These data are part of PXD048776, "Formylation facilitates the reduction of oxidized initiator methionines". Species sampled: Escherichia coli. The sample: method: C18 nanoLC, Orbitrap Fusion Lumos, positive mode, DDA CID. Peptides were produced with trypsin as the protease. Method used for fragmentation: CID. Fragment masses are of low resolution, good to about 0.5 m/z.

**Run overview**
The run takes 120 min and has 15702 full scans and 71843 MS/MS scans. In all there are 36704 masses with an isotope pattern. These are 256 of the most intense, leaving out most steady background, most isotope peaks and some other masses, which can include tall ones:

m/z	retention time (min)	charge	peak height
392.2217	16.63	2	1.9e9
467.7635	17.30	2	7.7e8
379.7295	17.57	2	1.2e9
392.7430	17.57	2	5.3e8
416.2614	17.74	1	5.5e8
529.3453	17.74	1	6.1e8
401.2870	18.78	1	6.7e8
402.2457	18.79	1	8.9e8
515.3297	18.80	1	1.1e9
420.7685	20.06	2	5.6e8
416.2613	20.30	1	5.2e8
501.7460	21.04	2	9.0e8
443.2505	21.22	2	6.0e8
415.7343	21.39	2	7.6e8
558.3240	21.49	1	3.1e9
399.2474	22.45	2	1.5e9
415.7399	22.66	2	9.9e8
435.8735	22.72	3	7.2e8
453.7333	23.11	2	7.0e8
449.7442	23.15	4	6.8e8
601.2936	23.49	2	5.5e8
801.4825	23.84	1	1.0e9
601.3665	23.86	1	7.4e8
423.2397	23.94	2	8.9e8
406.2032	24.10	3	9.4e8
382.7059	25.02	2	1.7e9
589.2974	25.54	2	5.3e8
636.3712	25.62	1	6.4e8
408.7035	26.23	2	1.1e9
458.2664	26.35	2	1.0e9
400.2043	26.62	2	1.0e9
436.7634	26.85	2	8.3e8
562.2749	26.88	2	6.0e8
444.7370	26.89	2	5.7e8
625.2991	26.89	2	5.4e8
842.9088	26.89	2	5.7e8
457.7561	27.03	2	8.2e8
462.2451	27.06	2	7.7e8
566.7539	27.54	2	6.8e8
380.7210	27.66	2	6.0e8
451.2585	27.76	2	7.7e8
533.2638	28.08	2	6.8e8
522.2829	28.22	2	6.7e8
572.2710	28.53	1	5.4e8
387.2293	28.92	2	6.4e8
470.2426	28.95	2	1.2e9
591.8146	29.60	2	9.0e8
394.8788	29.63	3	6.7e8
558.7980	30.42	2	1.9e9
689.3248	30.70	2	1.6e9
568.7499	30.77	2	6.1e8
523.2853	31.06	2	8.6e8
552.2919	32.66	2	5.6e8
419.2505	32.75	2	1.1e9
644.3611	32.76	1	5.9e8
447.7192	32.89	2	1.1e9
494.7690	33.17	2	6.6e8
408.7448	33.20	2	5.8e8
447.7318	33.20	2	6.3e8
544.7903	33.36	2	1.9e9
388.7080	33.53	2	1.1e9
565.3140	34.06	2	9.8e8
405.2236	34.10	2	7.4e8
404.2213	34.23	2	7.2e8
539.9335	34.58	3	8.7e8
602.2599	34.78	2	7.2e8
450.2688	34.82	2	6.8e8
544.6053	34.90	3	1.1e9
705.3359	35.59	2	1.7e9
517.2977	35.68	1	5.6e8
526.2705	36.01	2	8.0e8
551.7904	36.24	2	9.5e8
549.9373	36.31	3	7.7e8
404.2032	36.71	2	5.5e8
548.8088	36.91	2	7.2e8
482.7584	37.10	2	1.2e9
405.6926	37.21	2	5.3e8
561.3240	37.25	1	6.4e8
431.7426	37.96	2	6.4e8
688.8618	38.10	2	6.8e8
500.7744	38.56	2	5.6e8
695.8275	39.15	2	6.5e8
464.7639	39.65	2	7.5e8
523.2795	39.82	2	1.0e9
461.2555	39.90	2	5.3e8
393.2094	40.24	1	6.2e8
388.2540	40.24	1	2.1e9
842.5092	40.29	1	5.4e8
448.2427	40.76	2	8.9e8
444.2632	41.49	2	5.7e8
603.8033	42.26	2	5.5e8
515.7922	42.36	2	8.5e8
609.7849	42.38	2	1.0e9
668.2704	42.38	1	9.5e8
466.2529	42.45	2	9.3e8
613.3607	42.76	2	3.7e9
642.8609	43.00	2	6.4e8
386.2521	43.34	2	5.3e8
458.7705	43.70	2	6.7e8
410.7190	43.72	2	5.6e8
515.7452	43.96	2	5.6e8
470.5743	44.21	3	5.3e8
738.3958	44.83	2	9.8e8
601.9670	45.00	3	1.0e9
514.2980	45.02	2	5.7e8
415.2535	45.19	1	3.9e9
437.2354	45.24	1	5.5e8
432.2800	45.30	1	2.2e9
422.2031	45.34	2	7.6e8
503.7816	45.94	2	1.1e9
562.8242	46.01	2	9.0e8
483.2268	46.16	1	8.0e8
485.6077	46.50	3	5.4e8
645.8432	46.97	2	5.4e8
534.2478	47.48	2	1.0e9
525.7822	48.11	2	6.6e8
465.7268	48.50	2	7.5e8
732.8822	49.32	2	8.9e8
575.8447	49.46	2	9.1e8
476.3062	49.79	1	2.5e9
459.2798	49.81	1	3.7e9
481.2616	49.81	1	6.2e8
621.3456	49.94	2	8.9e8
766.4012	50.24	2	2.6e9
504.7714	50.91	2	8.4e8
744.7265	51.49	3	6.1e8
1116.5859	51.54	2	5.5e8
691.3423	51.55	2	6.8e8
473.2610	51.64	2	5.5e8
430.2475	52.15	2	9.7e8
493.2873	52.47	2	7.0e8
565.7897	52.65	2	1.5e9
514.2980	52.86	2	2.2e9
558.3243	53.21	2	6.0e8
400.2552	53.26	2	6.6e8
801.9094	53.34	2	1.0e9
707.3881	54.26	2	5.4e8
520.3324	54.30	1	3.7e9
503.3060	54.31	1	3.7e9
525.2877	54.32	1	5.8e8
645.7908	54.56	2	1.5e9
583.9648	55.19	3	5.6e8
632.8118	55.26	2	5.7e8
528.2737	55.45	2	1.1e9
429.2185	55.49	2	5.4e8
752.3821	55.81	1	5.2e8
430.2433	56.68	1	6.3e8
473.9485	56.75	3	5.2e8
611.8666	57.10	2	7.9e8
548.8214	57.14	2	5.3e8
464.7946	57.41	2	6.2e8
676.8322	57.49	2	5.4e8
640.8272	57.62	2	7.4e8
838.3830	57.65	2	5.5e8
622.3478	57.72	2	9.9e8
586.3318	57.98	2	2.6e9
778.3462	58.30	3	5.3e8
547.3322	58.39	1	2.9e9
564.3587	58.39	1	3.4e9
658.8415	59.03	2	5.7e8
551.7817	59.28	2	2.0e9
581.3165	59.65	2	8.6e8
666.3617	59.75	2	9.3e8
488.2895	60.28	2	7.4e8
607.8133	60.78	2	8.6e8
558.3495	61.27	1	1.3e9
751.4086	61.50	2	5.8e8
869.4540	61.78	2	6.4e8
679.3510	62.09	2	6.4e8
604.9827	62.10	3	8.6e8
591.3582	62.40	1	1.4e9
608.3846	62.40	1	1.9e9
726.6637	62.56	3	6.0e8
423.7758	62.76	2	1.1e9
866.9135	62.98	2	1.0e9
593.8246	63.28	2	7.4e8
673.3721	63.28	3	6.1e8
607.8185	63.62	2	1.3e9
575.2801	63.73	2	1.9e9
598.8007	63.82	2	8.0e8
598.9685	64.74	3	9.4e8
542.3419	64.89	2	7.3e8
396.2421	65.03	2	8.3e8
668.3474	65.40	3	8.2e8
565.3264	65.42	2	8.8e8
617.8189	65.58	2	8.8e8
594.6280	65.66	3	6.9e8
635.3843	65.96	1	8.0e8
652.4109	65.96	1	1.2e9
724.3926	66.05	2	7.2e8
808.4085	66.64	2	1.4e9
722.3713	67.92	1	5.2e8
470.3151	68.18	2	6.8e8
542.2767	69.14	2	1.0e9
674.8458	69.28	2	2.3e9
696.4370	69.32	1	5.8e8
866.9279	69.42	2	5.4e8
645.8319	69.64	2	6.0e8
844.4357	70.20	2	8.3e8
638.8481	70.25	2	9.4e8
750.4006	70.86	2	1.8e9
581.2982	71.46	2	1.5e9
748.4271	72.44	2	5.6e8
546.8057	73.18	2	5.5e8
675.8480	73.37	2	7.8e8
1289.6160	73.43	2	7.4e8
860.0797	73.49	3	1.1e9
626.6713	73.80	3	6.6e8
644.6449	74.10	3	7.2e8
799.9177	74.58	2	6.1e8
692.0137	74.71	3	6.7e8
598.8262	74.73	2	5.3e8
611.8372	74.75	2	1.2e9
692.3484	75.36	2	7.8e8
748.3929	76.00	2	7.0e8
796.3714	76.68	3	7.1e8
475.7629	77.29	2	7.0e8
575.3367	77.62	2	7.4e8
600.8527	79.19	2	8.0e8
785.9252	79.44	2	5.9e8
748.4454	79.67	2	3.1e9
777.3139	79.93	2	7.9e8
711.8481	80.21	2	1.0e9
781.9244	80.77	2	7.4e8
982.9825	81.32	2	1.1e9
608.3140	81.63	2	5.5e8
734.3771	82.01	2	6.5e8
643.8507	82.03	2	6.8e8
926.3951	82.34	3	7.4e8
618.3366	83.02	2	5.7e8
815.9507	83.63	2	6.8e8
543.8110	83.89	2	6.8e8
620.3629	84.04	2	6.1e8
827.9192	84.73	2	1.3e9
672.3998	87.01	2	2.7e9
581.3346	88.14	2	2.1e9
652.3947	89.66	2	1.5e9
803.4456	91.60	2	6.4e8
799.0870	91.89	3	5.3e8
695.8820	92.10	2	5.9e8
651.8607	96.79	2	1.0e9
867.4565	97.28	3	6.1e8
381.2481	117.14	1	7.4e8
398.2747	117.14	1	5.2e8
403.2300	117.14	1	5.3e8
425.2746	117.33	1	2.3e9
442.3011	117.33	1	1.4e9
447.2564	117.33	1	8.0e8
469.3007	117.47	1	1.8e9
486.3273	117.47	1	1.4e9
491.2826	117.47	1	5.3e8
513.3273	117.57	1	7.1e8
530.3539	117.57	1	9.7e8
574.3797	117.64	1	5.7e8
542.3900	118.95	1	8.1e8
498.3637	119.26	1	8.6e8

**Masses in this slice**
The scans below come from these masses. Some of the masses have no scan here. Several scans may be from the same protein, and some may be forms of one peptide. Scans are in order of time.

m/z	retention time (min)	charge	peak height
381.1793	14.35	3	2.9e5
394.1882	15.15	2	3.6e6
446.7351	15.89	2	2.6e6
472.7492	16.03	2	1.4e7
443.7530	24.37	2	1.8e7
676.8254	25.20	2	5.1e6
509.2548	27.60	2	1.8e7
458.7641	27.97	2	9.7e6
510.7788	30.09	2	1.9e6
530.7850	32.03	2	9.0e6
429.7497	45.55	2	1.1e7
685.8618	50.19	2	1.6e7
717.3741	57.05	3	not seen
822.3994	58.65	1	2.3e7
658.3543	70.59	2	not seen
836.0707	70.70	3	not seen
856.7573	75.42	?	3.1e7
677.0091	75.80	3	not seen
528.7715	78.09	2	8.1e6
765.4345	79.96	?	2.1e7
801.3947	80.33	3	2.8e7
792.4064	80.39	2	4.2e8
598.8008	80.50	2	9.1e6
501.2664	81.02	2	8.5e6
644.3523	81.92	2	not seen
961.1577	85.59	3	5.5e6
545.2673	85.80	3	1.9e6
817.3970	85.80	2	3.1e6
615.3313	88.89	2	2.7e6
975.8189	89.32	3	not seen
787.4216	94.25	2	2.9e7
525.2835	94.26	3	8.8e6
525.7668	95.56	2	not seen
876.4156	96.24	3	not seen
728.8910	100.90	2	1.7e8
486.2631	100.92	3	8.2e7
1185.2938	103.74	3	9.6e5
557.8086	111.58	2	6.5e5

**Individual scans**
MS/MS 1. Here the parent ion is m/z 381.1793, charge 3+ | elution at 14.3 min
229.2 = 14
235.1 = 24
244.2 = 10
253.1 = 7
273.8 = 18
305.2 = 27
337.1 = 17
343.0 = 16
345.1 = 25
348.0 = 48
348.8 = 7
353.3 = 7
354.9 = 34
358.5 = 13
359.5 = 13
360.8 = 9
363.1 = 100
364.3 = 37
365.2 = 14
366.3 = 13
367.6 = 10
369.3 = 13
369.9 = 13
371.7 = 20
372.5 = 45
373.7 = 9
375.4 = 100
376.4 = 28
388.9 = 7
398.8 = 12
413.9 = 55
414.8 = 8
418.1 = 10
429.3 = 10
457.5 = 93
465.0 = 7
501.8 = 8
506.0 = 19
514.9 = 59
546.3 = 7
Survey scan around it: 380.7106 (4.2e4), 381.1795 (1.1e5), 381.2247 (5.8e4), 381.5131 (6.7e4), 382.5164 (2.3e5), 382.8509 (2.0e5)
Likeliest peptide: LDHKDDRQD [fairly high, 95%]
Protein: UPF0716 protein FxsA (fxsA, P37147)
Peak assignments:
229.2: b(2)
305.2: b(5)^2 or y(7)^3
363.1: b(6)^2
375.4: prec-H2O^3
388.9: y(6)^2
418.1: y(3)
457.5: y(7)^2
514.9: y(8)^2

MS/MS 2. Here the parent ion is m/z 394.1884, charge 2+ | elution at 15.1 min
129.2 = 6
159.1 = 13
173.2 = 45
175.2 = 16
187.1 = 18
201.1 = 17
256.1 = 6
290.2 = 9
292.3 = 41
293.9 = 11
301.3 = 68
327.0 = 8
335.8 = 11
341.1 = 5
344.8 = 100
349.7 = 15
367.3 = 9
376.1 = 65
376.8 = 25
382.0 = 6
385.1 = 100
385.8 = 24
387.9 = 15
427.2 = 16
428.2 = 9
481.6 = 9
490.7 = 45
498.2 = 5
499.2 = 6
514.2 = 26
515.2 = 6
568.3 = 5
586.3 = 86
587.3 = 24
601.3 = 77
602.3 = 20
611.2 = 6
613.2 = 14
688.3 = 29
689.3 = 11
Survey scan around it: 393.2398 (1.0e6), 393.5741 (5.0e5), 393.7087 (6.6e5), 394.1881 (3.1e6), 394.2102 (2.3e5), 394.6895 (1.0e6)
Likeliest peptide: VSSSHDR [high, 99%]
Protein: Modulator of FtsH protease YccA (yccA, P0AAC6)
Peak assignments:
159.1: a(2)
175.2: y(1)
187.1: b(2)
256.1: b(3)-H2O
290.2: y(2)
301.3: y(5)^2
344.8: y(6)^2
385.1: prec-H2O^2
427.2: y(3)
498.2: b(5)
514.2: y(4)
515.2: y(4) 13C
601.3: y(5)
602.3: y(5) 13C
613.2: b(6)
688.3: y(6)
689.3: y(6) 13C

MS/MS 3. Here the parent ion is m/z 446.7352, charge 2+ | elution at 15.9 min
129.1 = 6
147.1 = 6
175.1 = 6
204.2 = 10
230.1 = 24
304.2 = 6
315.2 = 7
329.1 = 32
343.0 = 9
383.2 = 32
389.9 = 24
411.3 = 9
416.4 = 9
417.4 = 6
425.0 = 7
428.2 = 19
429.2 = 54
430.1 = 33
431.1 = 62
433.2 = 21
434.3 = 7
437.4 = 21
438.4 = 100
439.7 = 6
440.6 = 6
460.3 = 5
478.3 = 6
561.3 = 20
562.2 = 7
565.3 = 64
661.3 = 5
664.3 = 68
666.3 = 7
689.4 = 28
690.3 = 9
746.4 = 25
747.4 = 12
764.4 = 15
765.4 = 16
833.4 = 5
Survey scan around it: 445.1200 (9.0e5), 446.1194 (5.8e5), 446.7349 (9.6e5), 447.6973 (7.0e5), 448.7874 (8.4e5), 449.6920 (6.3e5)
Likeliest peptide: RFEQQGK [high, 99%]
Protein: Chorismate pyruvate-lyase (ubiC, Q8XEC3)
Peak assignments:
147.1: y(1)
204.2: y(2)
304.2: b(2)
315.2: y(3)-NH3
433.2: b(3)
434.3: b(3) 13C
460.3: y(4)
561.3: b(4)
562.2: b(4) 13C
661.3: a(5)
689.4: b(5)
690.3: b(5) 13C
746.4: b(6)
747.4: b(6) 13C

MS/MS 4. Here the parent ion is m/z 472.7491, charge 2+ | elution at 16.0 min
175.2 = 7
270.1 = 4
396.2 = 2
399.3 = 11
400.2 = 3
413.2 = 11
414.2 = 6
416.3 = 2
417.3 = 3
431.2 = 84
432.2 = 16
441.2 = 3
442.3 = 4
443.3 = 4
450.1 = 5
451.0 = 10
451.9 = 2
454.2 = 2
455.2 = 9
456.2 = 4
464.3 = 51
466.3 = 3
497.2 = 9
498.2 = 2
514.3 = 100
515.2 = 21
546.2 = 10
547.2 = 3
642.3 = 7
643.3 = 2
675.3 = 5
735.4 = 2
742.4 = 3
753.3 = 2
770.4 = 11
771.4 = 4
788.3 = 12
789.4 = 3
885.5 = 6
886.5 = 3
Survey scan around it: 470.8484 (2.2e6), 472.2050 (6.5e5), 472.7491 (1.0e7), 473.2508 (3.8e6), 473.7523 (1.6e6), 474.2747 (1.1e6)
Likeliest peptide: RLEDQQR [high, 99%]
Protein: Inner membrane lipoprotein DcrB (dcrB, P0AEE1)
Peak assignments:
175.2: y(1)
270.1: b(2)
399.3: b(3)
400.2: b(3) 13C
413.2: y(3)-H2O
431.2: y(3)
432.2: y(3) 13C
497.2: b(4)-NH3
498.2: b(4)-NH3 13C
514.3: b(4)
515.2: b(4) 13C
546.2: y(4)
547.2: y(4) 13C
642.3: b(5)
643.3: b(5) 13C
675.3: y(5)
742.4: a(6)
753.3: b(6)-NH3
770.4: b(6)
788.3: y(6)
789.4: y(6) 13C

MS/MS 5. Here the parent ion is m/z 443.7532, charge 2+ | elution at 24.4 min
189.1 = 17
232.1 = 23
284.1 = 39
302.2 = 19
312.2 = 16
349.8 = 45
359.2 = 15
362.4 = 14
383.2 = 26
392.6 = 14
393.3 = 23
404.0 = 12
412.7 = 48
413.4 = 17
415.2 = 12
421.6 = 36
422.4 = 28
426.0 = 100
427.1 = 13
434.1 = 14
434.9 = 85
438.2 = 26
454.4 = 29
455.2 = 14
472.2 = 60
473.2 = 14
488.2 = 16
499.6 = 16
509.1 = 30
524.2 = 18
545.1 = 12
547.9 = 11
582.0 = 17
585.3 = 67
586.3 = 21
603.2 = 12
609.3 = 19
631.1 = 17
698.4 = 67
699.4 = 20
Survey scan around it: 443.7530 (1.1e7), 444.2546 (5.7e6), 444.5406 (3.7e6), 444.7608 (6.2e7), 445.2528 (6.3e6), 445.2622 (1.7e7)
Likeliest peptide: TSLLSTHK [high, 99%]
Protein: Modulator of FtsH protease YccA (yccA, P0AAC6)
Peak assignments:
189.1: b(2)
284.1: y(2)
302.2: b(3)
349.8: y(6)^2
393.3: y(7)^2
415.2: b(4)
434.9: prec-H2O^2
472.2: y(4)
473.2: y(4) 13C
585.3: y(5)
586.3: y(5) 13C
698.4: y(6)
699.4: y(6) 13C

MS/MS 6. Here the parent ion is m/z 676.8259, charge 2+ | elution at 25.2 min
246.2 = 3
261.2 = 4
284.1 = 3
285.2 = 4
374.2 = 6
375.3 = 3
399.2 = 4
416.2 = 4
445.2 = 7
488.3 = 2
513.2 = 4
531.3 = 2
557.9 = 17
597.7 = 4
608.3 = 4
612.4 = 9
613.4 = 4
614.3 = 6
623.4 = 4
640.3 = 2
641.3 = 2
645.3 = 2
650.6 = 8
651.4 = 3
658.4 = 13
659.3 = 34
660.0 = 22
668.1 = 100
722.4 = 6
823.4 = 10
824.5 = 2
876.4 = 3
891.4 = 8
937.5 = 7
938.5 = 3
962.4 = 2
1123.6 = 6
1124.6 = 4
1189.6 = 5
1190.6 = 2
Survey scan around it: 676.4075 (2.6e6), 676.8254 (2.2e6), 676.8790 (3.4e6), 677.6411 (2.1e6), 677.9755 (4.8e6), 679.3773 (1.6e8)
Likeliest peptide: QTDANTNYAQVK [high, 99%]
Protein: Uncharacterized protein YgiM (ygiM, P0ADU0)
Peak assignments:
246.2: y(2)
374.2: y(3)
399.2: b(4)-NH3
416.2: b(4)
445.2: y(4)
513.2: b(5)-NH3
608.3: y(5)
614.3: b(6)-NH3
668.1: prec-H2O^2
722.4: y(6)
823.4: y(7)
824.5: y(7) 13C
891.4: b(8)-NH3
937.5: y(8)
938.5: y(8) 13C
962.4: b(9)-NH3
1123.6: y(10)
1124.6: y(10) 13C
1189.6: b(11)-NH3
1190.6: b(11)-NH3 13C

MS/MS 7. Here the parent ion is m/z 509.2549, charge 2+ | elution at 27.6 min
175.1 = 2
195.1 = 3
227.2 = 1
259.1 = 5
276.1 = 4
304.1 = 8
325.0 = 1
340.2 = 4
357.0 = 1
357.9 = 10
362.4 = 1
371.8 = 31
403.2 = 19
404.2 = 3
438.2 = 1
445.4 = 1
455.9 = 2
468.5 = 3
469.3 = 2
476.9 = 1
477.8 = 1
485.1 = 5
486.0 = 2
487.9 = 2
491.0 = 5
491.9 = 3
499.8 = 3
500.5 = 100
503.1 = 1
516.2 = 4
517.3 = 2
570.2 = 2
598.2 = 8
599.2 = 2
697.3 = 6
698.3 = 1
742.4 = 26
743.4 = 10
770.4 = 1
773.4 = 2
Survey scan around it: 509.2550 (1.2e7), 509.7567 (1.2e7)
Likeliest peptide: QM(+15.99)PEIVER [fairly high, 90%]
Protein: DNA gyrase subunit B (gyrB, P0AES7)
Peak assignments:
175.1: y(1)
259.1: b(2)-NH3
276.1: b(2)
304.1: y(2)
371.8: y(6)^2
403.2: y(3)
404.2: y(3) 13C
485.1: b(4)-NH3
486.0: b(4)-NH3 13C
500.5: prec-H2O^2
516.2: y(4)
517.3: y(4) 13C
598.2: b(5)-NH3
599.2: b(5)-NH3 13C
697.3: b(6)-NH3
698.3: b(6)-NH3 13C
742.4: y(6)
743.4: y(6) 13C

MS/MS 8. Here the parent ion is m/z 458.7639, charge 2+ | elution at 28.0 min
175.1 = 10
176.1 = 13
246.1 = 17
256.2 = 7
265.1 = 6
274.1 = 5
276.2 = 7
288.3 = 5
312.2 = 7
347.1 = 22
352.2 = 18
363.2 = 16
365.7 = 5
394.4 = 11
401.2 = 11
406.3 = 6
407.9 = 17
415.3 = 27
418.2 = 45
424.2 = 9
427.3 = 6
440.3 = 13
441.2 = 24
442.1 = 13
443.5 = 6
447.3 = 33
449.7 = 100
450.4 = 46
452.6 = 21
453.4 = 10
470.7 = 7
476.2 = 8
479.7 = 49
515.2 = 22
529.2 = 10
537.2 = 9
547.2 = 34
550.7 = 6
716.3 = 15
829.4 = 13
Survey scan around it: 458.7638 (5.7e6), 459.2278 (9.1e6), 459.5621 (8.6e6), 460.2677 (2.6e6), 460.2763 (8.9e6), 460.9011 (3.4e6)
Likeliest peptide: unassigned

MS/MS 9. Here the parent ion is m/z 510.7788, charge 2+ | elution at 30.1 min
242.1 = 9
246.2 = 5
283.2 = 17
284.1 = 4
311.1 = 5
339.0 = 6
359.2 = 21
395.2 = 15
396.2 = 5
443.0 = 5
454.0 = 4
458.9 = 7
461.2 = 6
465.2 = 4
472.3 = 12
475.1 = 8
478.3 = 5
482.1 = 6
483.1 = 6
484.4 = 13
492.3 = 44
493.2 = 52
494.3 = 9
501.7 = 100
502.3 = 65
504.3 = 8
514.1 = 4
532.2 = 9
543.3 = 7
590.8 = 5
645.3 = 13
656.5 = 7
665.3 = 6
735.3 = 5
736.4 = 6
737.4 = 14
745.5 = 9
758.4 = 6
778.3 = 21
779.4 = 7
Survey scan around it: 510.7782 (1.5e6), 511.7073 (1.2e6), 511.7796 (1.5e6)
Likeliest peptide: QM(+15.99)TTAIIAR [high, 99%]
Protein: HTH-type transcriptional regulator GntR (gntR, P0ACP5)
Peak assignments:
246.2: y(2)
359.2: y(3) or b(3)-H2O
461.2: b(4)-NH3
472.3: y(4)
478.3: b(4)
501.7: prec-H2O^2
532.2: b(5)-NH3
543.3: y(5)
645.3: b(6)-NH3
745.5: y(7)
758.4: b(7)-NH3

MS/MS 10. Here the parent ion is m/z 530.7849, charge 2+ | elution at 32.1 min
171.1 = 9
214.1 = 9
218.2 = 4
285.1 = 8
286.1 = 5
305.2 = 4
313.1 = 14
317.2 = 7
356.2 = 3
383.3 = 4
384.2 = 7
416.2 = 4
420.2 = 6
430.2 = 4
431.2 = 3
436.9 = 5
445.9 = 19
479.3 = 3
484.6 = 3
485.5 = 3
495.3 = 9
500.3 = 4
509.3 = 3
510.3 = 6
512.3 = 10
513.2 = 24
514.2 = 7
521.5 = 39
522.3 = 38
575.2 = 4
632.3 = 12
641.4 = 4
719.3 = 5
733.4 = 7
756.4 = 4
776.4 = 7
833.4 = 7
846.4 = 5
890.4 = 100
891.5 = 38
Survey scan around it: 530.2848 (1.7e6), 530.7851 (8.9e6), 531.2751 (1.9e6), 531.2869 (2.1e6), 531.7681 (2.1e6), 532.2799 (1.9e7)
Likeliest peptide: AVGGGSVLDGTK [high, 99%]
Protein: NADPH-dependent aldehyde reductase YqhD (yqhD, Q46856)
Peak assignments:
171.1: b(2)
285.1: b(4)
305.2: y(3)
420.2: y(4)
445.9: y(10)^2
495.3: y(11)^2
500.3: a(7)
510.3: b(7)-H2O
521.5: prec-H2O^2
632.3: y(6)
641.4: b(8)
719.3: y(7)
756.4: b(9)
776.4: y(8)
833.4: y(9)
890.4: y(10)
891.5: y(10) 13C

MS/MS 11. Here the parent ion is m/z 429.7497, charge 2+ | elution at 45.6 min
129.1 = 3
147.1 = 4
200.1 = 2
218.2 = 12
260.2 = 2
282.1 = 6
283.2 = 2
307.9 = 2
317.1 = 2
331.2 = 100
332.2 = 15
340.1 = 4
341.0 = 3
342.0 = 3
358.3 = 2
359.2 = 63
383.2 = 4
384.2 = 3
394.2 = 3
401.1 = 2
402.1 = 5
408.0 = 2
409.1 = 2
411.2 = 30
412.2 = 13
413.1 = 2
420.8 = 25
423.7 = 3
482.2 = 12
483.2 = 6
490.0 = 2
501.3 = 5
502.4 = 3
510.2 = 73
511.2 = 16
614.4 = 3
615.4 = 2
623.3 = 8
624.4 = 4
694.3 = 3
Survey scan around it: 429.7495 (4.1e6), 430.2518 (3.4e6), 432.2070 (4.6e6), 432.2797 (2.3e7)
Likeliest peptide: EDLAVLAK [high, 98%]
Protein: Inner membrane lipoprotein DcrB (dcrB, P0AEE1)
Peak assignments:
129.1: y(1)-H2O
147.1: y(1)
200.1: y(2)-H2O
218.2: y(2)
307.9: y(6)^2
331.2: y(3)
340.1: b(3)-H2O
411.2: b(4)-H2O
420.8: prec-H2O^2
501.3: y(5)
510.2: b(5)-H2O
511.2: b(5)-H2O 13C
614.4: y(6)
623.3: b(6)-H2O
624.4: b(6)-H2O 13C
694.3: b(7)-H2O

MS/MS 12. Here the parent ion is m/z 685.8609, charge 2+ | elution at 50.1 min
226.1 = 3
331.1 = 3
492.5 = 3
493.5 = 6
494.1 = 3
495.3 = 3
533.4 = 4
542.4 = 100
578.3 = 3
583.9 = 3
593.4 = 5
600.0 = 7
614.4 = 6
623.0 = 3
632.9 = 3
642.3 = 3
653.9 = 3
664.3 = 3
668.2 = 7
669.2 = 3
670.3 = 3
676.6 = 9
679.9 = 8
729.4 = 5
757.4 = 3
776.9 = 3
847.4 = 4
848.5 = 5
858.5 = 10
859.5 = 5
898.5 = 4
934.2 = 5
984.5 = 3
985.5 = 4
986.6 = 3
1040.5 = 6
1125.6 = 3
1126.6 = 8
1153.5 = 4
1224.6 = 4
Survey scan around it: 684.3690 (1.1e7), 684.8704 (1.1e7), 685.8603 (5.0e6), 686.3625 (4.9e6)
Likeliest peptide: GDDPKEDLAVLAK [high, 99%]
Protein: Inner membrane lipoprotein DcrB (dcrB, P0AEE1)
Peak assignments:
331.1: y(3)
542.4: y(10)^2
600.0: y(11)^2
614.4: y(6)
642.3: b(6)
676.6: prec-H2O^2
729.4: y(7)
757.4: b(7)
858.5: y(8)
859.5: y(8) 13C
1040.5: b(10)
1125.6: a(11)
1153.5: b(11)
1224.6: b(12)

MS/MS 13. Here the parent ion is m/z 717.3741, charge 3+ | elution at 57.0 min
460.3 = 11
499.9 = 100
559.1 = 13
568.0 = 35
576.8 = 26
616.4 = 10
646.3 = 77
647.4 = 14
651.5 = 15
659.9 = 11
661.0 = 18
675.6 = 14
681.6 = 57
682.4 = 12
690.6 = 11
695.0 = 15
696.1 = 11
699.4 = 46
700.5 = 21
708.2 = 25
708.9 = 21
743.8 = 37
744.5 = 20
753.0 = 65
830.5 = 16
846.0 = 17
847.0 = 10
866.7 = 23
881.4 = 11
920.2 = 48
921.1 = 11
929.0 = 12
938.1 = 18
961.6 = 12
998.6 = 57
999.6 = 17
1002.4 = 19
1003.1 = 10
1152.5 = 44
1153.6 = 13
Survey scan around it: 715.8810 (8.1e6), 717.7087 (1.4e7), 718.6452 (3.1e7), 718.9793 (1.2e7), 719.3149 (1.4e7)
Likeliest peptide: LDGATLHTNASAPALAGEALEK [fairly high, 90%]
Protein: DNA gyrase subunit B (gyrB, P0AES7)
Peak assignments:
460.3: y(4)
499.9: y(10)^2
568.0: b(12)-H2O^2
576.8: b(12)^2
616.4: b(13)-H2O^2 or y(19)-H2O^3
646.3: y(6)
647.4: y(6) 13C
661.0: b(14)^2
699.4: y(7)-H2O
700.5: y(7)-H2O 13C
708.2: b(7) or b(15)-H2O^2
743.8: b(16)-H2O^2
753.0: b(16)^2
830.5: y(8)
846.0: b(18)^2
881.4: b(19)^2
929.0: b(20)-H2O^2
938.1: b(20)^2
961.6: y(20)^2
998.6: y(10)
999.6: y(10) 13C
1002.4: b(21)^2
1152.5: b(12)
1153.6: b(12) 13C

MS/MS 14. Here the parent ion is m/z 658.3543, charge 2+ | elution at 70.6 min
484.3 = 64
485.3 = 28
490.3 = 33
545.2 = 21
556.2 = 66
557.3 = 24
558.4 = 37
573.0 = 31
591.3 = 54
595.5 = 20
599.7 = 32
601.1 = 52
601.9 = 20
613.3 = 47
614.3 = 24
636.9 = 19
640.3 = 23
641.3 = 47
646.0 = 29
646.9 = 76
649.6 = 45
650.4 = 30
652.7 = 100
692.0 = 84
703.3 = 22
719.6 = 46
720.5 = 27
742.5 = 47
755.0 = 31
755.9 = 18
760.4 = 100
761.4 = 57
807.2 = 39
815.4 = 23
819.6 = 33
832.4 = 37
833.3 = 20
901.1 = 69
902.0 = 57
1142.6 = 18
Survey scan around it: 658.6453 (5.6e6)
Likeliest peptide: AEQNLFEPIVR [medium, 80%]
Protein: DNA gyrase subunit B (gyrB, P0AES7), if the peptide is right
Peak assignments:
484.3: y(4)
485.3: y(4) 13C
556.2: b(5)
557.3: b(5) 13C
558.4: y(9)^2
613.3: y(5)
614.3: y(5) 13C
649.6: prec-H2O^2
703.3: b(6)
760.4: y(6)
761.4: y(6) 13C
815.4: b(7)-NH3
832.4: b(7)
833.3: b(7) 13C

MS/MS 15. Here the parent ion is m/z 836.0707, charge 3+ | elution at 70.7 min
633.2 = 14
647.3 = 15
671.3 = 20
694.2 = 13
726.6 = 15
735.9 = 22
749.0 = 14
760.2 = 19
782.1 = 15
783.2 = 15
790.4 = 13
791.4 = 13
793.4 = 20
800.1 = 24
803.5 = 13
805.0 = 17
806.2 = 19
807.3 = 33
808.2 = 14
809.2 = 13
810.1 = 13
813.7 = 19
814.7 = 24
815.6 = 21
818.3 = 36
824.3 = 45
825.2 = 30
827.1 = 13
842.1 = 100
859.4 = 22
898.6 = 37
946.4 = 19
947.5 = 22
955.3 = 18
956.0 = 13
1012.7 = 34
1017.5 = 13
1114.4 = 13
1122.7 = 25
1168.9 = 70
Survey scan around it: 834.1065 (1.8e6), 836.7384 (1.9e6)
Likeliest peptide: VYGYNNIPDEPVQASLIM(+31.99)GTHR [medium, 80%]
Protein: Phenylalanine--tRNA ligase beta subunit (pheT, P07395), if the peptide is right
Peak assignments:
633.2: y(5)
671.3: y(12)^2
694.2: b(6)-NH3
735.9: y(13)^2
793.4: y(14)^2
806.2: b(7)-H2O
807.3: b(7)-NH3
808.2: b(7)-NH3 13C
824.3: b(7) or b(15)^2
842.1: y(15)^2
859.4: y(7)
898.6: y(16)^2
946.4: y(8)
955.3: y(17)^2
1012.7: y(18)^2
1017.5: y(9)
1122.7: y(20)^2

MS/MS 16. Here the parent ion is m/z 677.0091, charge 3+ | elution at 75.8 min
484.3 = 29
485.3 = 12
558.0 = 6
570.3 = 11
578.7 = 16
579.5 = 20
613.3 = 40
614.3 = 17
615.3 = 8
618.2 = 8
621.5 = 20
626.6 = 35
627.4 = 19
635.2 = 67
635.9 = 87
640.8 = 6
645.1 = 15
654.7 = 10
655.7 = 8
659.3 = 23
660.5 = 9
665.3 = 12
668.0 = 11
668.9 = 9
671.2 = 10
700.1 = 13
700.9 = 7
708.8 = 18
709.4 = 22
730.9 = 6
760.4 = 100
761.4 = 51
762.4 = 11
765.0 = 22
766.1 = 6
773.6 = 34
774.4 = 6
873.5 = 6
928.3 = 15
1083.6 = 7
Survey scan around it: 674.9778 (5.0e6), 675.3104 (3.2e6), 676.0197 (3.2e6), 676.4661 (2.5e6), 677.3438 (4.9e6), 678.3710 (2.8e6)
Likeliest peptide: FDVHTNAEQNLFEPIVR [fairly high, 90%]
Protein: DNA gyrase subunit B (gyrB, P0AES7)
Peak assignments:
484.3: y(4)
485.3: y(4) 13C
578.7: b(10)^2
613.3: y(5)
614.3: y(5) 13C
635.2: b(11)^2
671.2: prec-H2O^3
708.8: b(12)^2
760.4: y(6)
761.4: y(6) 13C
773.6: b(13)^2
873.5: y(7)
928.3: b(16)^2

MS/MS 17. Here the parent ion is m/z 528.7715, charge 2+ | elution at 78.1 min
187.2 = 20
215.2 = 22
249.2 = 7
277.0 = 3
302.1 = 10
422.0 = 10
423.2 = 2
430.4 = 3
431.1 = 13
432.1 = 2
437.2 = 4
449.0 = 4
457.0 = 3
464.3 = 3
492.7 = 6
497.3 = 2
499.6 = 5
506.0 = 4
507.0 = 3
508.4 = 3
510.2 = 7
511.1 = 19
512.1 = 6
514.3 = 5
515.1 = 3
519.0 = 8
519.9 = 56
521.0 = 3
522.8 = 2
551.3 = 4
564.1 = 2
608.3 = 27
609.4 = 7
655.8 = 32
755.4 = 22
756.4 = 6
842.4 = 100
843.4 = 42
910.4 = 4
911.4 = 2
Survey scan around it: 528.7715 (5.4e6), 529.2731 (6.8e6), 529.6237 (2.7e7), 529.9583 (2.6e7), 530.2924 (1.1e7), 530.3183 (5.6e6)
Likeliest peptide: DVSFGSFGLK [high, 99%]
Protein: Large ribosomal subunit protein uL16 (rplP, P0ADY9)
Peak assignments:
187.2: a(2)
215.2: b(2)
302.1: b(3)
422.0: y(8)^2
431.1: b(4)-H2O
432.1: b(4)-H2O 13C
464.3: y(4)
519.9: prec-H2O^2
551.3: y(5)
608.3: y(6)
609.4: y(6) 13C
755.4: y(7)
756.4: y(7) 13C
842.4: y(8)
843.4: y(8) 13C
910.4: b(9)
911.4: b(9) 13C

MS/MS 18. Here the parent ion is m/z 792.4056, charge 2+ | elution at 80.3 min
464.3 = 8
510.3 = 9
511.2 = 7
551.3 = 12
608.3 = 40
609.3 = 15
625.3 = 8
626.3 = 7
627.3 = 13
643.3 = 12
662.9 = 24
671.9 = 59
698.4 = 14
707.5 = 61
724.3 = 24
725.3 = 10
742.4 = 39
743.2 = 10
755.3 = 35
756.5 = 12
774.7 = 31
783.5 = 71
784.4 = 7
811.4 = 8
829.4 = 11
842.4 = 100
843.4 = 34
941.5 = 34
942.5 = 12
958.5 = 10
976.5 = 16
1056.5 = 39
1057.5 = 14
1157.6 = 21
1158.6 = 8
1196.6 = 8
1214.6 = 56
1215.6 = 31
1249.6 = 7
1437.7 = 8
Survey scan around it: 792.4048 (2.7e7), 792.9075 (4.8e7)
Compared with scan 17, the neutral mass is about 527.27 Da heavier. The peaks in common include scan 17's y(4), y(5), y(6), y(7) and y(8). Moved by the same mass: scan 17's b(2) to 742.4 (b(8) here), b(3) to 829.4 (b(9) here), b(9) to 1437.7 (b(15) here).
Likeliest peptide: GLAQGTDVSFGSFGLK [high, 99%]
Protein: Large ribosomal subunit protein uL16 (rplP, P0ADY9)
Peak assignments:
464.3: y(4)
510.3: b(6)-H2O
551.3: y(5)
608.3: y(6)
609.3: y(6) 13C
625.3: b(7)-H2O
643.3: b(7)
662.9: y(13)-H2O^2
671.9: y(13)^2
698.4: y(14)-H2O^2
707.5: y(14)^2
724.3: b(8)-H2O
742.4: b(8)
743.2: b(8) 13C
755.3: y(7)
756.5: y(7) 13C
783.5: prec-H2O^2
811.4: b(9)-H2O
829.4: b(9)
842.4: y(8)
843.4: y(8) 13C
941.5: y(9)
942.5: y(9) 13C
958.5: b(10)-H2O
976.5: b(10)
1056.5: y(10)
1057.5: y(10) 13C
1157.6: y(11)
1158.6: y(11) 13C
1196.6: y(12)-H2O
1214.6: y(12)
1215.6: y(12) 13C
1249.6: b(13)-H2O
1437.7: b(15)

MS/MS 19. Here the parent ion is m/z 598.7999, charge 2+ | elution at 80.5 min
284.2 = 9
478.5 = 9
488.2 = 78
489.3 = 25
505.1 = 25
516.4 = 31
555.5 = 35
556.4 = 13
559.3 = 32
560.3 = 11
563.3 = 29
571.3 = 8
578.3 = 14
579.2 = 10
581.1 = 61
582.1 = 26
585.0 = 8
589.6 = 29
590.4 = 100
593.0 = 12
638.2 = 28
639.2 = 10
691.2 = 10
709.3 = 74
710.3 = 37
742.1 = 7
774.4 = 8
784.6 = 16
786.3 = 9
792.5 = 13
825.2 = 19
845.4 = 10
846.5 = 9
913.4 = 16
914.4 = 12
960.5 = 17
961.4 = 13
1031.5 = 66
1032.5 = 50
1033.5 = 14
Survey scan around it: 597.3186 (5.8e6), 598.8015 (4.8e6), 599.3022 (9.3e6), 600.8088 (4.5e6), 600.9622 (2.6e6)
Likeliest peptide: VIAGFAGGTADAF [high, 99%]
Protein: ATP-dependent protease subunit HslV (hslV, P0A7C0)
Peak assignments:
284.2: b(3)
488.2: b(5)
489.3: b(5) 13C
559.3: b(6)
560.3: b(6) 13C
581.1: y(6)
582.1: y(6) 13C
589.6: prec-H2O^2
638.2: y(7)
639.2: y(7) 13C
691.2: y(8)-H2O
709.3: y(8)
710.3: y(8) 13C
774.4: b(9)
845.4: b(10)
913.4: y(10)
914.4: y(10) 13C
960.5: b(11)
961.4: b(11) 13C
1031.5: b(12)
1032.5: b(12) 13C

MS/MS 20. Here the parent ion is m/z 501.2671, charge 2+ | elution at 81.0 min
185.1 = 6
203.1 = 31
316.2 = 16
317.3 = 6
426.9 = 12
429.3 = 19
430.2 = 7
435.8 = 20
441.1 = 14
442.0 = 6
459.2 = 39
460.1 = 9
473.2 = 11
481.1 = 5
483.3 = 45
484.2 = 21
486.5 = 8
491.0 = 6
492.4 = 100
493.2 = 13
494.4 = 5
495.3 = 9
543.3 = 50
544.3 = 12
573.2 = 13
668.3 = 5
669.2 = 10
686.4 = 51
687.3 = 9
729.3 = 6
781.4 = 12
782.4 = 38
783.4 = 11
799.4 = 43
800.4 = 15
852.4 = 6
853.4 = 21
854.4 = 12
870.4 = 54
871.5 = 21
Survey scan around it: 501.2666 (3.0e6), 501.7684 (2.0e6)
Likeliest peptide: GNTGENLLAL [high, 99%]
Protein: Small ribosomal subunit protein uS4 (rpsD, P0A7W0)
Peak assignments:
185.1: y(2)-H2O
203.1: y(2)
316.2: y(3)
429.3: y(4)
430.2: y(4) 13C
441.1: b(5)-H2O
442.0: b(5)-H2O 13C
459.2: b(5)
460.1: b(5) 13C
492.4: prec-H2O^2
543.3: y(5)
544.3: y(5) 13C
573.2: b(6)
668.3: b(7)-H2O
669.2: b(7)-NH3
686.4: b(7)
687.3: b(7) 13C
729.3: y(7)
781.4: b(8)-H2O
782.4: b(8)-NH3
783.4: b(8)-NH3 13C
799.4: b(8)
800.4: b(8) 13C
852.4: b(9)-H2O
853.4: b(9)-NH3
854.4: b(9)-NH3 13C
870.4: b(9)
871.5: b(9) 13C

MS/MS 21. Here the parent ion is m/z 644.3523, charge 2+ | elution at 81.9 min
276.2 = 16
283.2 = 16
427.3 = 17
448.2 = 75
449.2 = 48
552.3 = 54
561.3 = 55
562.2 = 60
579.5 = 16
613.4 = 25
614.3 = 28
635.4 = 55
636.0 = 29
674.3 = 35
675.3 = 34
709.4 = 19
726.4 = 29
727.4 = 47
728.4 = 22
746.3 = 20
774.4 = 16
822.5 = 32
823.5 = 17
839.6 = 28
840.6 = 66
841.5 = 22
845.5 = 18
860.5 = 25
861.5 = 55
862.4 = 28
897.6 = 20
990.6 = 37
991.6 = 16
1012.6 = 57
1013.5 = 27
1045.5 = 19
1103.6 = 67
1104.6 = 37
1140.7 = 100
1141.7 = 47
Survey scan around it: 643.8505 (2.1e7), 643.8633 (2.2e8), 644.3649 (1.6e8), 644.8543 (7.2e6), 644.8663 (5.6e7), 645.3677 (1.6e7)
Likeliest peptide: unassigned

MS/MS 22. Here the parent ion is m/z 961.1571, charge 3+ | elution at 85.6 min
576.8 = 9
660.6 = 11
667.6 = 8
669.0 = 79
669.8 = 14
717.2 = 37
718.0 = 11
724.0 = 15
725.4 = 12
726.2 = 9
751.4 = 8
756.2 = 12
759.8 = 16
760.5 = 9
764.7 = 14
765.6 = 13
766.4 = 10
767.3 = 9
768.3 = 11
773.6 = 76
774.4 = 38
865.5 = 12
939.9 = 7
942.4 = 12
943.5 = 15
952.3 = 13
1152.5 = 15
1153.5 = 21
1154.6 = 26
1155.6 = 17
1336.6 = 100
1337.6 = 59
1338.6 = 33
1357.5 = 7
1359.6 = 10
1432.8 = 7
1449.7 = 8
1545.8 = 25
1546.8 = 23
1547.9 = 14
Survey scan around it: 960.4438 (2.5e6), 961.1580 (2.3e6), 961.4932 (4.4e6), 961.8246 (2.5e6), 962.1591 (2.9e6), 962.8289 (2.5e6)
Likeliest peptide: VQQM(+15.99)IHPGVEALLLPSPISVEM(+31.99)SAMR [very low, 20%]; else VQQM(+15.99)IHPGVEALLLPSPISVEMSAM(+31.99)R [very low, 15%]
The site of the modification is ambiguous.
Protein: Phenylalanine--tRNA ligase beta subunit (pheT, P07395), if the peptide is right
Peak assignments (best match):
576.8: y(10)^2
660.6: b(12)^2
669.0: y(12)^2
717.2: b(13)^2
725.4: y(13)^2 or a(6)
756.2: y(6)
773.6: b(14)^2
942.4: y(8)
1152.5: y(10)
1336.6: y(12)
1337.6: y(12) 13C
1432.8: b(13)
1449.7: y(13)
1545.8: b(14)
1546.8: b(14) 13C

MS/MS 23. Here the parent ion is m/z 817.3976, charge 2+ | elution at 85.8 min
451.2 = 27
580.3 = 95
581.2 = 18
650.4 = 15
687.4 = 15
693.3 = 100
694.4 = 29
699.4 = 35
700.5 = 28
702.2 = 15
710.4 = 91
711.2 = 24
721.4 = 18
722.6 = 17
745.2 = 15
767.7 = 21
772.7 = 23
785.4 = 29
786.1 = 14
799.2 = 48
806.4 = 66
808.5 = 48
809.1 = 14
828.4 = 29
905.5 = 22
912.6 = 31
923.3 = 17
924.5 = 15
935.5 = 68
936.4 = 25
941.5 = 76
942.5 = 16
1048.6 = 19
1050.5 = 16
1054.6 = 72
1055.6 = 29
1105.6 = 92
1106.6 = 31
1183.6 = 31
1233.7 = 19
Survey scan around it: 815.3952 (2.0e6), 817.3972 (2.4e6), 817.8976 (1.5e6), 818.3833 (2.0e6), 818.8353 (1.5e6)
Likeliest peptide: VDWQGLEIIEEM(+15.99)R [high, 99%]
Protein: Lipid A biosynthesis myristoyltransferase (lpxM, P24205)
Peak assignments:
451.2: y(3)
580.3: y(4)
581.2: y(4) 13C
693.3: y(5)
694.4: y(5) 13C
699.4: b(6)
710.4: y(11)^2
806.4: y(6)
808.5: prec-H2O^2
828.4: b(7)
935.5: y(7)
936.4: y(7) 13C
941.5: b(8)
942.5: b(8) 13C
1048.6: y(8)
1054.6: b(9)
1055.6: b(9) 13C
1105.6: y(9)
1106.6: y(9) 13C
1183.6: b(10)
1233.7: y(10)

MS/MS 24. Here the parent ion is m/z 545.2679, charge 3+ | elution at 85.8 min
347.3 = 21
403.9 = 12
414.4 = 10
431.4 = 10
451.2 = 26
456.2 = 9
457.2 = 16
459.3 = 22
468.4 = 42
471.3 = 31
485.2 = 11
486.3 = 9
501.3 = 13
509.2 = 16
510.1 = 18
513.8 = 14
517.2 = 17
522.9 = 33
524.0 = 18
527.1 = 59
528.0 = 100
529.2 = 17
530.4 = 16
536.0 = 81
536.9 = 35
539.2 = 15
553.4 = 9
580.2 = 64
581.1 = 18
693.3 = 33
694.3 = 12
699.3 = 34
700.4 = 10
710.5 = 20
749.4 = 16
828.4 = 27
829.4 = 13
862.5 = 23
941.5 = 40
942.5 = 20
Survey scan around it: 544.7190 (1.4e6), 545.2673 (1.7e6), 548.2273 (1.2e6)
Same neutral mass as scan 23, at another charge and at about the same time. Shared peaks include scan 23's b(6), b(7), b(8), y(3), y(4), y(5) and y(11)^2.
Likeliest peptide: VDWQGLEIIEEM(+15.99)R [high, 99%]
Protein: Lipid A biosynthesis myristoyltransferase (lpxM, P24205)
Peak assignments:
347.3: y(5)^2
403.9: y(6)^2
451.2: y(3)
468.4: y(7)^2
471.3: b(8)^2
528.0: b(9)^2
553.4: y(9)^2
580.2: y(4)
581.1: y(4) 13C
693.3: y(5)
694.3: y(5) 13C
699.3: b(6)
700.4: b(6) 13C
710.5: y(11)^2
828.4: b(7)
829.4: b(7) 13C
941.5: b(8)
942.5: b(8) 13C

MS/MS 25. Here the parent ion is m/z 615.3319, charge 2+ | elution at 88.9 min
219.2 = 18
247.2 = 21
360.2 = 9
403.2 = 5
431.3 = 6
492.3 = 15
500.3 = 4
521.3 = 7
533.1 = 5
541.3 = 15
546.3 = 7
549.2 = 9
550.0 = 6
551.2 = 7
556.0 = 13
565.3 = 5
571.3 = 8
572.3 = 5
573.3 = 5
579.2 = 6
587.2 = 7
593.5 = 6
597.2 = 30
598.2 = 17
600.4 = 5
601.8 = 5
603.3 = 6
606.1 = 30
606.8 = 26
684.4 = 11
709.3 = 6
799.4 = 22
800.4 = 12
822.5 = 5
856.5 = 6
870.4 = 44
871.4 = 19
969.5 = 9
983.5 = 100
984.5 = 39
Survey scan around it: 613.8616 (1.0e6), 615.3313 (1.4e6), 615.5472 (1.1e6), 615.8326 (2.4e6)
Likeliest peptide: FVIADYFINK [high, 99%]
Protein: Lipopolysaccharide glucosyltransferase WaaO (waaO, P27128)
Peak assignments:
219.2: a(2)
247.2: b(2)
360.2: b(3)
403.2: a(4)
431.3: b(4)
492.3: y(8)^2
521.3: y(4)
546.3: b(5)
606.1: prec-H2O^2
684.4: y(5)
709.3: b(6)
799.4: y(6)
800.4: y(6) 13C
856.5: b(7)
870.4: y(7)
871.4: y(7) 13C
969.5: b(8)
983.5: y(8)
984.5: y(8) 13C

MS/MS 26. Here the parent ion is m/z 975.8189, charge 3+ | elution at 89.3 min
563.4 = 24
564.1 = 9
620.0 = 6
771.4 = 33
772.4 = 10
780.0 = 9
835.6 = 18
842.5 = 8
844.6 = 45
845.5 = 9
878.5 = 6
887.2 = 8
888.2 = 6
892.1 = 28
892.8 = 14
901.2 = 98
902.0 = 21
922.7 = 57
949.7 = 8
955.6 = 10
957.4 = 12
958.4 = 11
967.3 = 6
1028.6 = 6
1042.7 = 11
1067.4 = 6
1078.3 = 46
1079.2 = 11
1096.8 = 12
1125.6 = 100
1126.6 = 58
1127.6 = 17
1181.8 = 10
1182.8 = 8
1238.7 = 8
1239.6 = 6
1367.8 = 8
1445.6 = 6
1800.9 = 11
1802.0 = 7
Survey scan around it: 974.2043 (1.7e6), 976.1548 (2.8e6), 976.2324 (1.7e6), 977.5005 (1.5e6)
Likeliest peptide: SFSELGISDDHSGIIELPADAPIGTDIR [fairly high, 90%]
Protein: Phenylalanine--tRNA ligase beta subunit (pheT, P07395)
Peak assignments:
563.4: y(11)^2
771.4: y(7)
772.4: y(7) 13C
780.0: b(15)^2
835.6: b(16)-H2O^2
842.5: y(8)
844.6: b(16)^2
892.1: b(17)-H2O^2 or y(26)-H2O^3
901.2: b(17)^2
949.7: b(18)^2
957.4: y(9)
1028.6: y(10)
1042.7: b(20)^2
1078.3: b(21)^2
1096.8: y(21)^2
1125.6: y(11)
1181.8: y(23)^2
1238.7: y(12)
1239.6: y(12) 13C
1367.8: y(13)
1445.6: b(14)
1800.9: b(17)
1802.0: b(17) 13C

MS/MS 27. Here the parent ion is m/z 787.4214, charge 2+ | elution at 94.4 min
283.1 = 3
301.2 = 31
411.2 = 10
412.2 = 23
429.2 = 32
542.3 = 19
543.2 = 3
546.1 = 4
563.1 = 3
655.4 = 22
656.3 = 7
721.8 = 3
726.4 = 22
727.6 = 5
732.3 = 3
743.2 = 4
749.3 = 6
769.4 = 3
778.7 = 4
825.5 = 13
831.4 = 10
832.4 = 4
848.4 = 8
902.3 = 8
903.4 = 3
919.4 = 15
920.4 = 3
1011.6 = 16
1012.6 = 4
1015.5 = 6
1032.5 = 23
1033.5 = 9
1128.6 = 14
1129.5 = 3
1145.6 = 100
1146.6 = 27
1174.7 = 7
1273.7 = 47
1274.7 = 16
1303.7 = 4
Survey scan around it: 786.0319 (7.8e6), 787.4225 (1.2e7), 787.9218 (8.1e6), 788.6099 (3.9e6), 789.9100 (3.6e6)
Likeliest peptide: GNVEYWVALIQPGK [high, 99%]
Protein: Large ribosomal subunit protein uL16 (rplP, P0ADY9)
Peak assignments:
283.1: y(3)-H2O
301.2: y(3)
411.2: y(4)-H2O
412.2: y(4)-NH3
429.2: y(4)
542.3: y(5)
543.2: y(5) 13C
546.1: b(5)-NH3
563.1: b(5)
655.4: y(6)
656.3: y(6) 13C
726.4: y(7)
727.6: y(7) 13C
732.3: b(6)-NH3
749.3: b(6)
825.5: y(8)
831.4: b(7)-NH3
832.4: b(7)-NH3 13C
848.4: b(7)
919.4: b(8)
920.4: b(8) 13C
1011.6: y(9)
1012.6: y(9) 13C
1015.5: b(9)-NH3
1032.5: b(9)
1033.5: b(9) 13C
1128.6: b(10)-NH3
1129.5: b(10)-NH3 13C
1145.6: b(10)
1146.6: b(10) 13C
1174.7: y(10)
1273.7: b(11)
1274.7: b(11) 13C
1303.7: y(11)

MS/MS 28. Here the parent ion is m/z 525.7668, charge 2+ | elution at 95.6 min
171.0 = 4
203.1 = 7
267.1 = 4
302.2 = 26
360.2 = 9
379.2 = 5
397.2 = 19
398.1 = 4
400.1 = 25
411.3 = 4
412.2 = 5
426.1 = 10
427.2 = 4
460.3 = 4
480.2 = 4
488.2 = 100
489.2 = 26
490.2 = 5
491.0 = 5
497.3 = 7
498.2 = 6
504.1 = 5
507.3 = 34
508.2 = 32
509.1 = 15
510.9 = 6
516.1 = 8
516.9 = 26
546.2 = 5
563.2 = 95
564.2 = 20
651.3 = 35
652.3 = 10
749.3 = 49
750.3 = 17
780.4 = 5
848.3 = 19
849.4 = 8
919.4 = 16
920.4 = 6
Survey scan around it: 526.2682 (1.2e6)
Relative to scan 27, this peptide measures about 523.31 Da lighter. The peaks in common include scan 27's b(5), b(6), b(7) and b(8). Shifted by that mass: scan 27's y(7) to 203.1 (y(2) here), y(8) to 302.2 (y(3) here), y(9) to 488.2 (y(4) here), y(10) to 651.3 (y(5) here), y(11) to 780.4 (y(6) here).
Likeliest peptide: GNVEYWVAL [high, 99%]
Protein: Large ribosomal subunit protein uL16 (rplP, P0ADY9)
Peak assignments:
203.1: y(2)
302.2: y(3)
400.1: b(4)
488.2: y(4)
489.2: y(4) 13C
516.9: prec-H2O^2
546.2: b(5)-NH3
563.2: b(5)
564.2: b(5) 13C
651.3: y(5)
652.3: y(5) 13C
749.3: b(6)
750.3: b(6) 13C
780.4: y(6)
848.3: b(7)
849.4: b(7) 13C
919.4: b(8)
920.4: b(8) 13C

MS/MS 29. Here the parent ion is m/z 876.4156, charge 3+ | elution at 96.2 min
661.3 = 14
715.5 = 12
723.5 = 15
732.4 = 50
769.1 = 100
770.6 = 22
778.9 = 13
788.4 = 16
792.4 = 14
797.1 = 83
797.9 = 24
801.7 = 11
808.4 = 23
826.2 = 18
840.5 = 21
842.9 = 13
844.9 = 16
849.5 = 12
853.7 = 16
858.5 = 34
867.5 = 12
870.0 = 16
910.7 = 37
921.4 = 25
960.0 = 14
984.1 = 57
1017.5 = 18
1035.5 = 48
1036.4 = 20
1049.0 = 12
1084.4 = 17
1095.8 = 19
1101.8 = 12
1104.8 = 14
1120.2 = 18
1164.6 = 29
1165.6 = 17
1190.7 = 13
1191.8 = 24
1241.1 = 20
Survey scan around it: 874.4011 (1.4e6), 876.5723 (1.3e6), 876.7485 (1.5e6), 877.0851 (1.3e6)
Likeliest peptide: GM(+15.99)DVLEFGGIEPNPAYETLM(+15.99)NAVK [fairly high, 90%]
Protein: NADPH-dependent aldehyde reductase YqhD (yqhD, Q46856)
Peak assignments:
661.3: b(6)
732.4: y(13)^2
792.4: y(7)
797.1: y(14)^2
808.4: b(7)
853.7: y(15)^2 or b(16)^2
910.7: y(17)^2
921.4: y(8)
960.0: b(18)-H2O^2
984.1: y(18)^2
1017.5: b(10)-H2O
1035.5: b(10)
1036.4: b(10) 13C
1049.0: y(19)^2
1084.4: y(9)
1164.6: b(11)
1165.6: b(11) 13C
1191.8: b(22)^2
1241.1: b(23)^2

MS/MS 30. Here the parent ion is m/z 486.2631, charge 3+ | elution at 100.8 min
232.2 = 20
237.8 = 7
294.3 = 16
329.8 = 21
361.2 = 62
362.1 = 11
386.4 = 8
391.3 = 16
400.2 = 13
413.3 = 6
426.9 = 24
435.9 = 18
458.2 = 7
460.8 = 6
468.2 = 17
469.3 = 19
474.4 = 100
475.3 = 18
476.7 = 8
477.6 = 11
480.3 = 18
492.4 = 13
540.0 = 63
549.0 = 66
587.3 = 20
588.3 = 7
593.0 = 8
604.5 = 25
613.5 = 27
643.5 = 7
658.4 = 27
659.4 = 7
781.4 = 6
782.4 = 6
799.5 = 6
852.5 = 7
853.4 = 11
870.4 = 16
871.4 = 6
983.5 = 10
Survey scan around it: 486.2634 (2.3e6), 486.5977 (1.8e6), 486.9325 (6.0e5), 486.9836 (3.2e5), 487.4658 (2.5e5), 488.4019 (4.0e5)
Relative to scan 20, this peptide measures about 455.25 Da heavier. Shared peaks include scan 20's b(8) and b(9). Shifted by that mass: that scan's y(2) to 658.4 (y(6) here).
Likeliest peptide: GNTGENLLALLEGR [high, 99%]
Protein: Small ribosomal subunit protein uS4 (rpsD, P0A7W0)
Peak assignments:
232.2: y(2)
237.8: y(4)^2
294.3: y(5)^2
329.8: y(6)^2
361.2: y(3)
362.1: y(3) 13C
386.4: y(7)^2
391.3: b(8)-H2O^2
400.2: b(8)^2
426.9: b(9)-H2O^2
435.9: b(9)^2
474.4: y(4)
475.3: y(4) 13C
480.3: prec-H2O^3
492.4: b(10)^2
540.0: b(11)-H2O^2
549.0: b(11)^2
587.3: y(5)
588.3: y(5) 13C
593.0: y(11)^2
604.5: b(12)-H2O^2
613.5: b(12)^2
643.5: y(12)^2
658.4: y(6)
659.4: y(6) 13C
781.4: b(8)-H2O
799.5: b(8)
852.5: b(9)-H2O
870.4: b(9)
871.4: b(9) 13C
983.5: b(10)

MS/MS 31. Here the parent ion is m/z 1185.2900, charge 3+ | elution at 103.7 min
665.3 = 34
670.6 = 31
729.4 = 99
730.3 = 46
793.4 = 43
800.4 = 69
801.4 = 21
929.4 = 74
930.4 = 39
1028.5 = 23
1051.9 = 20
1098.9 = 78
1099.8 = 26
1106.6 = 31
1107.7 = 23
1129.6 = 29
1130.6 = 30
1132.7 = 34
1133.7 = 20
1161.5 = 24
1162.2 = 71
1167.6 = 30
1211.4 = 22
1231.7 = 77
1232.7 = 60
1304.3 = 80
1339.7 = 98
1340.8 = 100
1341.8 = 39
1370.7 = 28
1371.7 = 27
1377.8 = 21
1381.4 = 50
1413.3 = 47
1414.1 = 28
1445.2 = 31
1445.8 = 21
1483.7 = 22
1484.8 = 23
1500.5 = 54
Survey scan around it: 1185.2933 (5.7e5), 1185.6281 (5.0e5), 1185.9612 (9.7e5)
Likeliest peptide: NQLPLVEPEIVPVGATIDDTLPITVEAPEAC(+57.02)PR [fairly high, 90%]
Protein: Phenylalanine--tRNA ligase beta subunit (pheT, P07395) (or a close relative)
Peak assignments:
729.4: y(6)
730.3: y(6) 13C
800.4: y(7)
801.4: y(7) 13C
929.4: y(8)
930.4: y(8) 13C
1028.5: y(9)
1051.9: b(20)^2
1129.6: y(10)
1161.5: y(22)^2
1211.4: y(23)^2
1304.3: b(25)-H2O^2
1339.7: y(12)
1340.8: y(12) 13C
1377.8: b(26)^2
1413.3: b(27)^2
1445.2: y(27)^2

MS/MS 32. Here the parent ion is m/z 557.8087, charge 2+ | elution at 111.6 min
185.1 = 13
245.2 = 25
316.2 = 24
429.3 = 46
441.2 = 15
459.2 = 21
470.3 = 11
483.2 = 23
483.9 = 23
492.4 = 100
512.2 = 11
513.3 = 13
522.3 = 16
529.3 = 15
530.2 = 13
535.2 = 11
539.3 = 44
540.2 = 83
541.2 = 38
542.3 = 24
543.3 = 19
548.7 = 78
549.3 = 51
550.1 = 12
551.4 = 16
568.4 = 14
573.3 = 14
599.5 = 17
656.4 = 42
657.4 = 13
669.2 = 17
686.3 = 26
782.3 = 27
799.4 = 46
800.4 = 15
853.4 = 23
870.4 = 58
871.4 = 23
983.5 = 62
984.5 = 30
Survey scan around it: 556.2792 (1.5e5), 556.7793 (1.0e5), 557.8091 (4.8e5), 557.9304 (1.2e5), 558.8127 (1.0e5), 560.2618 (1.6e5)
Relative to scan 20, this peptide measures about 113.08 Da heavier. The peaks in common include scan 20's b(5), b(6), b(7), b(8) and b(9). Shifted by that mass: that scan's y(2) to 316.2 (y(3) here), y(3) to 429.3 (y(4) here), y(4) to 542.3 (y(5) here), y(5) to 656.4 (y(6) here).
Likeliest peptide: GNTGENLLALL [high, 99%]
Protein: Small ribosomal subunit protein uS4 (rpsD, P0A7W0)
Peak assignments:
245.2: y(2)
316.2: y(3)
429.3: y(4)
441.2: b(5)-H2O
459.2: b(5)
542.3: y(5)
548.7: prec-H2O^2
573.3: b(6)
656.4: y(6)
657.4: y(6) 13C
669.2: b(7)-NH3
686.3: b(7)
782.3: b(8)-NH3
799.4: b(8)
800.4: b(8) 13C
853.4: b(9)-NH3
870.4: b(9)
871.4: b(9) 13C
983.5: b(10)
984.5: b(10) 13C

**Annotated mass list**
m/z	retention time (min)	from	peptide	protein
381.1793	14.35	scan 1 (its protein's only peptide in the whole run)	LDHKDDRQD	fxsA (rests on one peptide)
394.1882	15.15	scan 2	VSSSHDR	yccA
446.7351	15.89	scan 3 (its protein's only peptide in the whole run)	RFEQQGK	ubiC (rests on one peptide)
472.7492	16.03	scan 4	RLEDQQR	dcrB
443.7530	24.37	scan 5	TSLLSTHK	yccA
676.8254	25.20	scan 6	QTDANTNYAQVK	ygiM
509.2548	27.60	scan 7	QM(+15.99)PEIVER	gyrB
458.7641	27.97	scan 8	unknown	-
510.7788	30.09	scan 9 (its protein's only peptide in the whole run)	QM(+15.99)TTAIIAR	gntR (rests on one peptide)
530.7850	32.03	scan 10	AVGGGSVLDGTK	yqhD
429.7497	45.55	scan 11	EDLAVLAK	dcrB
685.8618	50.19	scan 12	GDDPKEDLAVLAK	dcrB
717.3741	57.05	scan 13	LDGATLHTNASAPALAGEALEK	gyrB
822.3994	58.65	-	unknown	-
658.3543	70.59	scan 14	AEQNLFEPIVR (uncertain)	gyrB, if the peptide is right
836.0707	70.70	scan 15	VYGYNNIPDEPVQASLIM(+31.99)GTHR (uncertain)	pheT, if the peptide is right
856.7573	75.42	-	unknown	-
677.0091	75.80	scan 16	FDVHTNAEQNLFEPIVR	gyrB
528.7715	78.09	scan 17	DVSFGSFGLK	rplP
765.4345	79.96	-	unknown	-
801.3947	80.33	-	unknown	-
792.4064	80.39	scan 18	GLAQGTDVSFGSFGLK	rplP
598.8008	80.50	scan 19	VIAGFAGGTADAF	hslV
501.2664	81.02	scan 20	GNTGENLLAL	rpsD
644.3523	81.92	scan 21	unknown	-
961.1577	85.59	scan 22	VQQM(+15.99)IHPGVEALLLPSPISVEM(+31.99)SAMR (only a guess)	pheT, if the peptide is right
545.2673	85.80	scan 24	VDWQGLEIIEEM(+15.99)R	lpxM
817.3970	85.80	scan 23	VDWQGLEIIEEM(+15.99)R	lpxM
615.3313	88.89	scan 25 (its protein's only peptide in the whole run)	FVIADYFINK	waaO (rests on one peptide)
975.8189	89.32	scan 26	SFSELGISDDHSGIIELPADAPIGTDIR	pheT
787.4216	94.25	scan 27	GNVEYWVALIQPGK	rplP
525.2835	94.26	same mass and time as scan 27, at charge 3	GNVEYWVALIQPGK	rplP
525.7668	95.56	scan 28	GNVEYWVAL	rplP
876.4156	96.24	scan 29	GM(+15.99)DVLEFGGIEPNPAYETLM(+15.99)NAVK	yqhD
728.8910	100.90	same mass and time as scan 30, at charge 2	GNTGENLLALLEGR	rpsD
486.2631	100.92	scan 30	GNTGENLLALLEGR	rpsD
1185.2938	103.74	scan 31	NQLPLVEPEIVPVGATIDDTLPITVEAPEAC(+57.02)PR	pheT (or a close relative)
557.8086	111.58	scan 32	GNTGENLLALL	rpsD

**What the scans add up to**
- Scans 2 and 5: 2 peptides of Modulator of FtsH protease YccA (yccA, P0AAC6). These scans cover residues 5-19 of its 219 residues.
- Scans 4, 11 and 12: 3 peptides of Inner membrane lipoprotein DcrB (dcrB, P0AEE1). These scans cover residues 89-108 of its 185 residues.
- Scans 7, 13 and 16: 3 peptides of DNA gyrase subunit B (gyrB, P0AES7). These scans cover residues 517-524, 561-582 and 649-665 of its 804 residues. Scan 14 may belong here too.
- Scans 10 and 29: 2 peptides of NADPH-dependent aldehyde reductase YqhD (yqhD, Q46856). These scans cover residues 56-79 and 91-102 of its 387 residues.
- Scans 17, 18, 27 and 28: 4 peptides of Large ribosomal subunit protein uL16 (rplP, P0ADY9). These scans cover residues 19-34 and 87-100 of its 136 residues.
- Scans 20, 30 and 32: 3 peptides of Small ribosomal subunit protein uS4 (rpsD, P0A7W0). These scans cover residues 84-97 of its 206 residues.
- Scans 26 and 31: 2 peptides of Phenylalanine--tRNA ligase beta subunit (pheT, P07395). These scans cover residues 121-148 and 183-215 of its 795 residues. 1 of the peptides could also come from a close relative. Scans 15 and 22 may belong here too.